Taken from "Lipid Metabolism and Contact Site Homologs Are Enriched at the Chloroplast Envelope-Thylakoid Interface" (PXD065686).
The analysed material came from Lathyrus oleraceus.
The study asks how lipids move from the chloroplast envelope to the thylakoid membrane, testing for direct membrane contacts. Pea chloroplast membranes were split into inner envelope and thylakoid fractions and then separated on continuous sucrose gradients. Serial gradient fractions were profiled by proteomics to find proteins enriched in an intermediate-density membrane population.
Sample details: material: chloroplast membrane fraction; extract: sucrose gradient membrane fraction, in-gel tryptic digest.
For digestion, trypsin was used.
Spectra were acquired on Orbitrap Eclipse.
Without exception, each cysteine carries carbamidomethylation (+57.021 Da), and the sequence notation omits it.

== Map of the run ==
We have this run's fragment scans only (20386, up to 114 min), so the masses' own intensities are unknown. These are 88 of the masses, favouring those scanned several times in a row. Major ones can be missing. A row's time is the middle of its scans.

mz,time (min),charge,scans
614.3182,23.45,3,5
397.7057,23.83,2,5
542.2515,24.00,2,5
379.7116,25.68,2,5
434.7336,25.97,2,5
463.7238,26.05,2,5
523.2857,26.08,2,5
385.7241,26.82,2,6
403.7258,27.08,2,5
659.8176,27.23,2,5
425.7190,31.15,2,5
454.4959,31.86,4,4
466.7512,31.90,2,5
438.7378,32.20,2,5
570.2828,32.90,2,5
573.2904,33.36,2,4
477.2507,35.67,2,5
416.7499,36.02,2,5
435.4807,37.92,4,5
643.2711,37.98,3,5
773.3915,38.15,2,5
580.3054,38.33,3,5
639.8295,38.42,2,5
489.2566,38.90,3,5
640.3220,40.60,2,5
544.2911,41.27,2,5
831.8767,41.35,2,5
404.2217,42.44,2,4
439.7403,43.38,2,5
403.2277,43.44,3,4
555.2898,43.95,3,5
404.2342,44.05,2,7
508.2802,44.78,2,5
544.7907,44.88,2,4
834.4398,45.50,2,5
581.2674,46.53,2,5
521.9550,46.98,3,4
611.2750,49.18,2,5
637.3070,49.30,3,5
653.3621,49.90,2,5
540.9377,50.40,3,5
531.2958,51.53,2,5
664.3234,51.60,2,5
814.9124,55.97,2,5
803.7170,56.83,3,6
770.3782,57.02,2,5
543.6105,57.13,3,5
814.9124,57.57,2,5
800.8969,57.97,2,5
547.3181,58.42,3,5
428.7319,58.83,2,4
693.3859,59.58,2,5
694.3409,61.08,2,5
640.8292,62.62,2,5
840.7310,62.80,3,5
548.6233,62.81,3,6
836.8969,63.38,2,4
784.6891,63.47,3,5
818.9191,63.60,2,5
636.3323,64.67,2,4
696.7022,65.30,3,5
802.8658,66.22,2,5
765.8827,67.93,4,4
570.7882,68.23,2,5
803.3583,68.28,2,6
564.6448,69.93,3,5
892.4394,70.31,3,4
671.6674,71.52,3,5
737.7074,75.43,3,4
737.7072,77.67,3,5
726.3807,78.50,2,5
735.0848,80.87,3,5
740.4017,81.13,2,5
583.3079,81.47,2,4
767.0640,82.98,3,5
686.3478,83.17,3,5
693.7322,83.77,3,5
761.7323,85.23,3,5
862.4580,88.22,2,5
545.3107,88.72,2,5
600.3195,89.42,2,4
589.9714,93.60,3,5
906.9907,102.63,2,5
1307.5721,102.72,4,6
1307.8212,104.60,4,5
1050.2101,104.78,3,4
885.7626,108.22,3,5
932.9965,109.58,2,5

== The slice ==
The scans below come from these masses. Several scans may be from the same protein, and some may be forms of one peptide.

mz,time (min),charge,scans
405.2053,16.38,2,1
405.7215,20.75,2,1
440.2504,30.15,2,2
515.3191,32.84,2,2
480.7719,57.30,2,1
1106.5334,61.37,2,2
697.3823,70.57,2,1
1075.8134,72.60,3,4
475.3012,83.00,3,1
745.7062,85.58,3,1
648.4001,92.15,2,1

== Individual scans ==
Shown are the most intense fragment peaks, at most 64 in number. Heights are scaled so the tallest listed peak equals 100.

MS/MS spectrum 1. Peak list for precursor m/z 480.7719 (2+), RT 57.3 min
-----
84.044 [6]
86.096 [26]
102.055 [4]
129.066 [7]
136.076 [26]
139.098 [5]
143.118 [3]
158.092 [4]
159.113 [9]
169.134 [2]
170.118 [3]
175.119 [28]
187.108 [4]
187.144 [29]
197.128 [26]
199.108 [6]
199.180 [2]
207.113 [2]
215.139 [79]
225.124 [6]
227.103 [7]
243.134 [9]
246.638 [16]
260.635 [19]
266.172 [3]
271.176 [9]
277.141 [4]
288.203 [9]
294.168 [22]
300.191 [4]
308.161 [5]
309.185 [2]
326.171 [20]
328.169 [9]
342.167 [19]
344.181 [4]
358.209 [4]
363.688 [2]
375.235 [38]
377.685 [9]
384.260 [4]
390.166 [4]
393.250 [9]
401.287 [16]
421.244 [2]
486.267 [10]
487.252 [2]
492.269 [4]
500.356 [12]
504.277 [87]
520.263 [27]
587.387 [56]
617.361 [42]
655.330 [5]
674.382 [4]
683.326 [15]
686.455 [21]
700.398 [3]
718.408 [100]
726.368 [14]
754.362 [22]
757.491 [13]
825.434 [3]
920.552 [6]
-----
Peptide call: EITLESLR
Confidence in the match: firm
Next best: none in contention
Source protein: ABC transporter B member 25 (KIW84_021583, A0A9D4Y885)
Peak labels: 84.044 imm. E-H2O; 86.096 imm. L/I; 102.055 a1; 158.092 y1-NH3; 175.119 y1; 215.139 a2; 225.124 b2-H2O; 243.134 b2; 271.176 y2-NH3; 288.203 y2; 309.185 y5^2; 326.171 b3-H2O; 344.181 b3; 358.209 y3-NH3; 375.235 y3; 486.267 y4-H2O; 487.252 y4-NH3; 504.277 y4; 617.361 y5; 655.330 b6-H2O; 700.398 y6-H2O; 718.408 y6
Probably co-isolated: RHPEYAVSVLLR, charge 3, m/z 480.61; its peaks: 294.168 b2; 401.287 y3; 500.356 y4; 520.263 b4; 587.387 y5; 683.326 b5; 686.455 y6; 754.362 b6; 757.491 y7; 920.552 y8

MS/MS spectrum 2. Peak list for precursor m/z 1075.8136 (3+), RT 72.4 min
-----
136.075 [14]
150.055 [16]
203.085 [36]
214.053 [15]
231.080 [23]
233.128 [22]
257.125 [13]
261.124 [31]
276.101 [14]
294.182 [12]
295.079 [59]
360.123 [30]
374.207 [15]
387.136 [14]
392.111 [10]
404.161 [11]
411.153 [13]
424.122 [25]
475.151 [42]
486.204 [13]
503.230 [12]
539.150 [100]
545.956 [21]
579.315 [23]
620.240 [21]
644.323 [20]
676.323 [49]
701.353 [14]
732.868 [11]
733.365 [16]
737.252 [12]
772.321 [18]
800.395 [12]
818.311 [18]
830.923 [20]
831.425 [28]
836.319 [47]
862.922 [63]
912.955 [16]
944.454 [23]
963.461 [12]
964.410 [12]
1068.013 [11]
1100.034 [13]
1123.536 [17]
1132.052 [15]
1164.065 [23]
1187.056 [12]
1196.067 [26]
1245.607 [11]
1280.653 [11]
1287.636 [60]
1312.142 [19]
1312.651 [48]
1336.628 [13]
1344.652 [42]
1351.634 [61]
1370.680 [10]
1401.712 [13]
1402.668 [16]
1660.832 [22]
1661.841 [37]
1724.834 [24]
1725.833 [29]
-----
Peptide call: no confident match

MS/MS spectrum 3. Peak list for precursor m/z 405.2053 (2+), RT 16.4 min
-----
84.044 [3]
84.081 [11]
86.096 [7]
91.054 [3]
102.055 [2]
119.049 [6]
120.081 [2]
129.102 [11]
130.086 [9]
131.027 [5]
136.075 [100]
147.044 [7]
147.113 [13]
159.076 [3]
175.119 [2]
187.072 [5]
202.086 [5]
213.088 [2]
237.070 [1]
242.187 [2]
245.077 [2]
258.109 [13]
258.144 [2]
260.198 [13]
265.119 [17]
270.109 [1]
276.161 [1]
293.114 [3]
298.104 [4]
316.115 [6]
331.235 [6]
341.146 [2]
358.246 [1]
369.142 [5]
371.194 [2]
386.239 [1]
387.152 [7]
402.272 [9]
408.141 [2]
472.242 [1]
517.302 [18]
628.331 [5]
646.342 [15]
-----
Peptide call: YEDAALK
Confidence in the match: firm
Next best: none in contention
Source protein: ABC transporter B member 25 (KIW84_021583, A0A9D4Y885)
Peak labels: 84.044 imm. E-H2O; 84.081 imm. K-NH3; 86.096 imm. L/I; 102.055 imm. E; 129.102 y1-H2O; 130.086 y1-NH3; 136.075 imm. Y; 147.113 y1; 159.076 int. DA-CO; 187.072 int. DA; 242.187 y2-H2O; 245.077 int. ED; 258.109 int. DAA; 260.198 y2; 265.119 a2; 293.114 b2; 298.104 int. EDA-H2O; 316.115 int. EDA; 331.235 y3; 371.194 int. DAAL; 387.152 int. EDAA; 402.272 y4; 408.141 b3; 517.302 y5; 628.331 y6-H2O; 646.342 y6

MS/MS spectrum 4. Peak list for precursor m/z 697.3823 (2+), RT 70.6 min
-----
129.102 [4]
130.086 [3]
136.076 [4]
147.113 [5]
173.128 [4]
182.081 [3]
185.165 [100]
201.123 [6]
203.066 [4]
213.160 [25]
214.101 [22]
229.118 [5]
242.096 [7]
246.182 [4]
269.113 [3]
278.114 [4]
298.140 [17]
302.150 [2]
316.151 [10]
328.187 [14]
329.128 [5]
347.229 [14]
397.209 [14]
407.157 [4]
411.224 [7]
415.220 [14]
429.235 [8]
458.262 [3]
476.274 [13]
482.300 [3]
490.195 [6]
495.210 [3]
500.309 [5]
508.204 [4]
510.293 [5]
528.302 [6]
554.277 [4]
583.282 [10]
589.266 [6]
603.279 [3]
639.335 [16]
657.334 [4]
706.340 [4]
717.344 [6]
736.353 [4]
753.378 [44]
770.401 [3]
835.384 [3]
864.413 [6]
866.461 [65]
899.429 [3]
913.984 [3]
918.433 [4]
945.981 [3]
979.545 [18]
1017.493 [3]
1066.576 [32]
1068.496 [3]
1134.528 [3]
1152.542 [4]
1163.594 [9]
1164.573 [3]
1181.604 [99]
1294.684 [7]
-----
Peptide call: VIDSLINYETVK
Confidence in the match: firm
Next best: none in contention
Source protein: ABC transporter B member 25 (KIW84_021583, A0A9D4Y885)
Peak labels: 129.102 y1-H2O; 130.086 y1-NH3; 136.076 imm. Y; 147.113 y1; 173.128 int. SL-CO; 185.165 a2; 201.123 int. SL; 203.066 int. DS; 213.160 b2; 229.118 int. ID; 246.182 y2; 278.114 int. NY; 298.140 int. IDS-H2O; 316.151 int. IDS; 328.187 b3; 347.229 y3; 397.209 b4-H2O; 407.157 int. NYE; 415.220 b4; 429.235 int. IDSL; 458.262 y4-H2O; 476.274 y4; 500.309 a5; 508.204 int. NYET; 510.293 b5-H2O; 528.302 b5; 639.335 y5; 736.353 y6-NH3; 753.378 y6; 866.461 y7; 979.545 y8; 1066.576 y9; 1163.594 y10-H2O; 1164.573 y10-NH3; 1181.604 y10; 1294.684 y11

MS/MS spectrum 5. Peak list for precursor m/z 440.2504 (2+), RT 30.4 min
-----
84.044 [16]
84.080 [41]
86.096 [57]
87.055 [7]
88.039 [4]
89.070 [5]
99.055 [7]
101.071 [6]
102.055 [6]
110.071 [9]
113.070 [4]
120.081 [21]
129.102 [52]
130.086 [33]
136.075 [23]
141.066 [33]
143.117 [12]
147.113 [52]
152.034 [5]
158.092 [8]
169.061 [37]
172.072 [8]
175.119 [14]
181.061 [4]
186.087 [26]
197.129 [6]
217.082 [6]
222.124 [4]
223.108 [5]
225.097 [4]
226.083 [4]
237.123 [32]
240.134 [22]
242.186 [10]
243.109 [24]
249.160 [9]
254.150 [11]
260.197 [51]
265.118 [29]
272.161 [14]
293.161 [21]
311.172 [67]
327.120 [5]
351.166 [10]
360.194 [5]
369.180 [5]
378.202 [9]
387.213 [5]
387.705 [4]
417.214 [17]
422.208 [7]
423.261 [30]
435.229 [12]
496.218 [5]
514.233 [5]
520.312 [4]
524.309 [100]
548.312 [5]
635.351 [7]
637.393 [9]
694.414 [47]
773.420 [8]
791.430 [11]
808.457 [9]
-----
Peptide call: ANGITYLK
Confidence in the match: firm
Next best: none in contention
Source protein: Clp R domain-containing protein (KIW84_013161, A0A9D5BJT6)
Peak labels: 84.080 imm. K-NH3; 86.096 imm. L/I; 87.055 imm. N; 129.102 y1-H2O; 130.086 y1-NH3; 136.075 imm. Y; 147.113 y1; 158.092 a2; 169.061 b2-NH3; 172.072 int. NG; 186.087 b2; 225.097 b3-H2O; 226.083 b3-NH3; 237.123 int. TY-CO; 242.186 y2-H2O; 243.109 b3; 254.150 int. GIT-H2O; 260.197 y2; 265.118 int. TY; 272.161 int. GIT; 360.194 int. ITY-H2O; 378.202 int. ITY; 423.261 y3; 524.309 y4; 637.393 y5; 694.414 y6; 791.430 y7-NH3; 808.457 y7

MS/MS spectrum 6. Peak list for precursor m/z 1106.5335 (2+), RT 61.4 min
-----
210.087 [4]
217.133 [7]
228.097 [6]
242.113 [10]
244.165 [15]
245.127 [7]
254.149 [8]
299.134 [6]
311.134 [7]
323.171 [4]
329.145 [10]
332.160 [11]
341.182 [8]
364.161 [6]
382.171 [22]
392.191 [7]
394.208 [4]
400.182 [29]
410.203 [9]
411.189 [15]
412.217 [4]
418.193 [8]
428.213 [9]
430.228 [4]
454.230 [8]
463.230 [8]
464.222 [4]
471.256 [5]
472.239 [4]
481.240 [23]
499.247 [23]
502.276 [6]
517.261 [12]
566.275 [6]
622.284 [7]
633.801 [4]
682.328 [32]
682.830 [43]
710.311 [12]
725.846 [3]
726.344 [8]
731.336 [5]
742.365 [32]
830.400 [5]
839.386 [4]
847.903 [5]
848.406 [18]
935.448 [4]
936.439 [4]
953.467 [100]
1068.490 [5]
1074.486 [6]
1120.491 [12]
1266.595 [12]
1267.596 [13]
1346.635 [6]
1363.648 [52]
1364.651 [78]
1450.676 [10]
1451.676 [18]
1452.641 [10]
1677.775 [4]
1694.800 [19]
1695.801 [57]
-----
Peptide call: ASSATVPFSPPTDPNPQSGEPK picked at isotope +1
Confidence in the match: firm
Next best: none in contention
Source protein: Clp R domain-containing protein (KIW84_013161, A0A9D5BJT6)
Peak labels: 217.133 int. PF-CO; 228.097 b3-H2O; 244.165 y2; 245.127 int. PF; 299.134 b4-H2O; 332.160 int. PFS; 400.182 b5-H2O; 411.189 int. PPTD; 412.217 y4-H2O; 418.193 b5; 430.228 y4; 499.247 b6-H2O; 517.261 b6; 622.284 int. PPTDPN; 633.801 y12^2; 682.328 y13^2; 682.830 y13^2 isotope; 725.846 y14^2; 726.344 y14^2 isotope; 742.365 y7; 830.400 b9-H2O; 839.386 y8-NH3; 847.903 y16^2; 848.406 b9; 935.448 y9-H2O; 936.439 y9-NH3; 953.467 y9; 1068.490 y10; 1266.595 y12; 1267.596 y12 isotope; 1363.648 y13; 1364.651 y13 isotope; 1450.676 y14; 1451.676 b15-H2O; 1677.775 b17-NH3; 1694.800 b17; 1695.801 b17 isotope

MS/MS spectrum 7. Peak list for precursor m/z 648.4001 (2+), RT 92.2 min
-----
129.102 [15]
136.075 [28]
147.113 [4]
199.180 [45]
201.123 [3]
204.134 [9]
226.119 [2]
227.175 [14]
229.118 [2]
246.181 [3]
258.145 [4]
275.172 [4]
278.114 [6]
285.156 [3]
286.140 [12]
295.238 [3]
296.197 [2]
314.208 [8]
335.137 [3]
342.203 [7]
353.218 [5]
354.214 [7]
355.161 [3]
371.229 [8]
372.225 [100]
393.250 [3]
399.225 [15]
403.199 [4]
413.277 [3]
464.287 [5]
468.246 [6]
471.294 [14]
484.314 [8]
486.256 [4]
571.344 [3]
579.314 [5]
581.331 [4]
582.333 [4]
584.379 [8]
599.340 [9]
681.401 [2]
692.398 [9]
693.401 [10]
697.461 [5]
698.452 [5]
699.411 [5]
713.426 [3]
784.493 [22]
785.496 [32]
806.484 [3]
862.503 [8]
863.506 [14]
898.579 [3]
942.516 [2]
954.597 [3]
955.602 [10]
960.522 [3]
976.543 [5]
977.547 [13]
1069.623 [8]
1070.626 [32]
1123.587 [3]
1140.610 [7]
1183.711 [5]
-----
Peptide call: ILDGISLLVPAGK
Confidence in the match: firm
Next best: none in contention
Source protein: ABC transporter B member 25 (KIW84_021583, A0A9D4Y885)
Peak labels: 129.102 y1-H2O; 147.113 y1; 199.180 a2; 201.123 int. IS; 204.134 y2; 226.119 int. PAG; 227.175 b2; 229.118 int. LD; 258.145 y3-NH3; 275.172 y3; 286.140 int. LDG; 314.208 a3; 342.203 b3; 354.214 y4-H2O; 371.229 a4; 372.225 y4; 399.225 b4; 413.277 int. SLLV; 471.294 y5; 571.344 a6; 581.331 b6-H2O; 584.379 y6; 599.340 b6; 697.461 y7; 784.493 y8; 954.597 y10; 1069.623 y11
Probably co-isolated: GVYNGLLDAFVK, charge 2, m/z 648.35; its peaks: 246.181 y2; 393.250 y3; 464.287 y4; 579.314 y5; 692.398 y6; 862.503 y8; 976.543 y9

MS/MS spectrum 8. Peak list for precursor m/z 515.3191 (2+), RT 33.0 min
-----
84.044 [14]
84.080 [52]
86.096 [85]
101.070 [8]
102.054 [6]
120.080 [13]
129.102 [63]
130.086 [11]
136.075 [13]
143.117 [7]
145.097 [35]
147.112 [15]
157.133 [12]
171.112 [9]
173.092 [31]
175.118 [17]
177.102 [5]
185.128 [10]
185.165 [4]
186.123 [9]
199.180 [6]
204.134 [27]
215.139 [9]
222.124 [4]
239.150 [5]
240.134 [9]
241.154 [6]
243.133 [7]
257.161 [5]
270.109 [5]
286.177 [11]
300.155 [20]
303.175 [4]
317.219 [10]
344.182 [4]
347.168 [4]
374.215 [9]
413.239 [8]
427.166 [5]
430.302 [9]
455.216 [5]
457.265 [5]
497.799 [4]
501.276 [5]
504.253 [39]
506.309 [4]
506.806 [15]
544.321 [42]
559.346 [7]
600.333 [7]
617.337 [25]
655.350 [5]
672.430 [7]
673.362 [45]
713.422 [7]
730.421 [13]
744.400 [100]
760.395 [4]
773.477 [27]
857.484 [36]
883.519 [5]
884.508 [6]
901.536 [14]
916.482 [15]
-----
Peptide call: KQTLELLGK
Confidence in the match: firm
Next best: none in contention
Source protein: Clp R domain-containing protein (KIW84_013161, A0A9D5BJT6)
Peak labels: 84.044 imm. E-H2O; 84.080 imm. K-NH3; 86.096 imm. L/I; 101.070 imm. Q; 102.054 imm. E; 129.102 y1-H2O; 130.086 y1-NH3; 147.112 y1; 186.123 y2-H2O; 204.134 y2; 239.150 b2-H2O; 240.134 b2-NH3; 257.161 b2; 317.219 y3; 344.182 int. TLE; 413.239 int. ELLG; 430.302 y4; 457.265 int. TLEL; 506.309 parent-H2O^2; 506.806 parent-NH3^2; 559.346 y5; 600.333 b5; 672.430 y6; 713.422 b6; 773.477 y7; 883.519 b8; 884.508 y8-NH3; 901.536 y8

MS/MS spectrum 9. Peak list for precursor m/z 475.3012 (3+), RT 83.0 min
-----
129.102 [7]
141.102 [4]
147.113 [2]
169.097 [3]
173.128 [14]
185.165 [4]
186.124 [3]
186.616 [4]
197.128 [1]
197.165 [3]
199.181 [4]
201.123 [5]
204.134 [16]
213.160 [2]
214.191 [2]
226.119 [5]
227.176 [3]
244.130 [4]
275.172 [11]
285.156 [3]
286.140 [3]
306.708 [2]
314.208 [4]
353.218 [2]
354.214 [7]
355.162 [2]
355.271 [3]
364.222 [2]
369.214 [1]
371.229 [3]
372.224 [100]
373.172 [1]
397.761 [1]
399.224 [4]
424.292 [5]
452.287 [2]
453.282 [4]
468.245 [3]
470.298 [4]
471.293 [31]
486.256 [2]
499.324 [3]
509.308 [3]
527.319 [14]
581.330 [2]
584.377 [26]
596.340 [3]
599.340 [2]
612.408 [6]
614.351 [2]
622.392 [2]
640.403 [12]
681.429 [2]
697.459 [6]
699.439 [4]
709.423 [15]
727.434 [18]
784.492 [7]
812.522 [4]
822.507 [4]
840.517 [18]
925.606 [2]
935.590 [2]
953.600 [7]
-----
Against scan 7, this peptide measures about 128.10 Da heavier. The peaks in common include that scan's y1, y2, y3, y4, y5, y6, y7 and y8. Moved by the same mass: that scan's b2 to 355.271 (b3 here), b3 to 470.298 (b4 here), b4 to 527.319 (b5 here), b6 to 727.434 (b7 here).
Peptide call: KILDGISLLVPAGK
Confidence in the match: firm
Next best: none in contention
Source protein: ABC transporter B member 25 (KIW84_021583, A0A9D4Y885)
Peak labels: 129.102 y1-H2O; 141.102 int. PA-CO; 147.113 y1; 169.097 int. PA; 173.128 int. IS-CO; 185.165 int. LV-CO; 186.124 y2-H2O; 186.616 y4^2; 197.128 int. VP; 199.181 int. IL-CO; 201.123 int. IS; 204.134 y2; 213.160 int. LV; 214.191 a2; 226.119 int. PAG; 227.176 int. IL; 275.172 y3; 286.140 int. LDG; 314.208 int. ISL; 354.214 y4-H2O; 355.271 b3; 364.222 b7^2; 371.229 int. GISL; 372.224 y4; 373.172 int. DGIS; 399.224 int. ILDG; 452.287 b4-H2O; 470.298 b4; 471.293 y5; 499.324 a5; 509.308 b5-H2O; 527.319 b5; 584.377 y6; 612.408 a6; 622.392 b6-H2O; 640.403 b6; 697.459 y7; 699.439 a7; 709.423 b7-H2O; 727.434 b7; 784.492 y8; 812.522 a8; 822.507 b8-H2O; 840.517 b8; 925.606 a9; 935.590 b9-H2O; 953.600 b9

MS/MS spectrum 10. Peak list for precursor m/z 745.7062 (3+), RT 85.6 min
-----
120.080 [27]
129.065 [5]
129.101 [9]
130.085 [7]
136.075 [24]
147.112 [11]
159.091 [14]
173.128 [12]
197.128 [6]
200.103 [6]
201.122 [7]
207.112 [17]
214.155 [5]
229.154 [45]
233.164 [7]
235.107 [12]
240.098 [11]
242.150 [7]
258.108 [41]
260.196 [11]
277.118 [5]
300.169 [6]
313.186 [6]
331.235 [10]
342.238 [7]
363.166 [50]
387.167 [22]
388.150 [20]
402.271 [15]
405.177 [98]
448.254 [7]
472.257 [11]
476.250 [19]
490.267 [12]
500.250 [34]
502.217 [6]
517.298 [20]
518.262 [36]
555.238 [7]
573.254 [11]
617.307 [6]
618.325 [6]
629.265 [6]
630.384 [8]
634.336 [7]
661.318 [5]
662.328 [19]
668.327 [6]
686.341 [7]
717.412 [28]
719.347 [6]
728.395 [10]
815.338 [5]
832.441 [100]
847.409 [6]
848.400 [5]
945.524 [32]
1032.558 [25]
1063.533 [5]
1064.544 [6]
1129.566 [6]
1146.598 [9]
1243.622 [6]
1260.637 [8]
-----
Peptide call: YAQLWGQQNNSIDSIDAAIK
Confidence in the match: firm
Next best: none in contention
Source protein: ABC transporter B member 25 (KIW84_021583, A0A9D4Y885)
Peak labels: 129.101 y1-H2O; 130.085 y1-NH3; 136.075 imm. Y; 147.112 y1; 159.091 imm. W; 173.128 int. SI-CO; 200.103 int. AQ; 201.122 int. SI; 207.112 a2; 214.155 int. QL-CO; 235.107 b2; 242.150 int. QL; 258.108 int. DAA; 260.196 y2; 300.169 int. LW; 313.186 int. AQL; 331.235 y3; 363.166 b3; 402.271 y4; 448.254 a4; 476.250 b4; 517.298 y5; 630.384 y6; 634.336 a5; 662.328 b5; 686.341 y13-NH3^2; 717.412 y7; 719.347 b6; 832.441 y8; 847.409 b7; 945.524 y9; 1032.558 y10; 1129.566 y11-NH3; 1146.598 y11; 1243.622 y12-NH3; 1260.637 y12

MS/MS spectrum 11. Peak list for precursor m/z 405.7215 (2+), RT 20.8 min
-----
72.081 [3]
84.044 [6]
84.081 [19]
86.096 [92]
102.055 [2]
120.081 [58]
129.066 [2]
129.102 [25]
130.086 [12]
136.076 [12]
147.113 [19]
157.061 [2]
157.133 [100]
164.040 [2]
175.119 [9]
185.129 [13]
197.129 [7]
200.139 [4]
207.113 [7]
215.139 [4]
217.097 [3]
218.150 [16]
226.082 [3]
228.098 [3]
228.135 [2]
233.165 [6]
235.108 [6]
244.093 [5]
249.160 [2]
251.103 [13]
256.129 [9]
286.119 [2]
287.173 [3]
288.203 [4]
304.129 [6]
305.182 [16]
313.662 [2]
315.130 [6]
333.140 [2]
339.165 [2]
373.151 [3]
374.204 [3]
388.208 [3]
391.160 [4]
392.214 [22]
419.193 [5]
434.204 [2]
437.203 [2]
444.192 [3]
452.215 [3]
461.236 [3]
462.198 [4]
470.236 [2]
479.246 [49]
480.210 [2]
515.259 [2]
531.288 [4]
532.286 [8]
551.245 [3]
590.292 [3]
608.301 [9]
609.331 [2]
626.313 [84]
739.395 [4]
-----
Peptide call: ALFSSSAK
Confidence in the match: firm
Next best: none in contention
Source protein: ABC transporter B member 25 (KIW84_021583, A0A9D4Y885)
Peak labels: 84.081 imm. K-NH3; 86.096 imm. L/I; 120.081 imm. F; 129.102 y1-H2O; 130.086 y1-NH3; 147.113 y1; 157.133 a2; 185.129 b2; 200.139 y2-H2O; 207.113 int. FS-CO; 217.097 int. FS-H2O; 218.150 y2; 235.108 int. FS; 287.173 y3-H2O; 305.182 y3; 313.662 y6^2; 333.140 int. SSSA; 374.204 y4-H2O; 392.214 y4; 461.236 y5-H2O; 479.246 y5; 608.301 y6-H2O; 626.313 y6; 739.395 y7

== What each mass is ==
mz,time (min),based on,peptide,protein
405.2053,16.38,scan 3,YEDAALK,ABC transporter B member 25 (A0A9D4Y885)
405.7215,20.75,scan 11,ALFSSSAK,ABC transporter B member 25 (A0A9D4Y885)
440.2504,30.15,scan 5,ANGITYLK,Clp R domain-containing protein (A0A9D5BJT6)
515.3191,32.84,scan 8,KQTLELLGK,Clp R domain-containing protein (A0A9D5BJT6)
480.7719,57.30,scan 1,EITLESLR,ABC transporter B member 25 (A0A9D4Y885)
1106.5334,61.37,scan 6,ASSATVPFSPPTDPNPQSGEPK picked at isotope +1,Clp R domain-containing protein (A0A9D5BJT6)
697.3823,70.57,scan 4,VIDSLINYETVK,ABC transporter B member 25 (A0A9D4Y885)
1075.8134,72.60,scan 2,unknown,-
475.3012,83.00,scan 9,KILDGISLLVPAGK,ABC transporter B member 25 (A0A9D4Y885)
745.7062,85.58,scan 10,YAQLWGQQNNSIDSIDAAIK,ABC transporter B member 25 (A0A9D4Y885)
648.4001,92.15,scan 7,ILDGISLLVPAGK,ABC transporter B member 25 (A0A9D4Y885)

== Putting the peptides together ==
- Scans 1, 3, 4, 7, 9, 10 and 11: 7 peptides of ABC transporter B member 25 (KIW84_021583, A0A9D4Y885). These scans cover residues 93-100, 345-356, 375-381, 496-509, 548-555 and 710-729 of its 732 residues.
- Scans 5, 6 and 8: 3 peptides of Clp R domain-containing protein (KIW84_013161, A0A9D5BJT6). These scans cover residues 69-90, 143-150 and 153-161 of its 249 residues.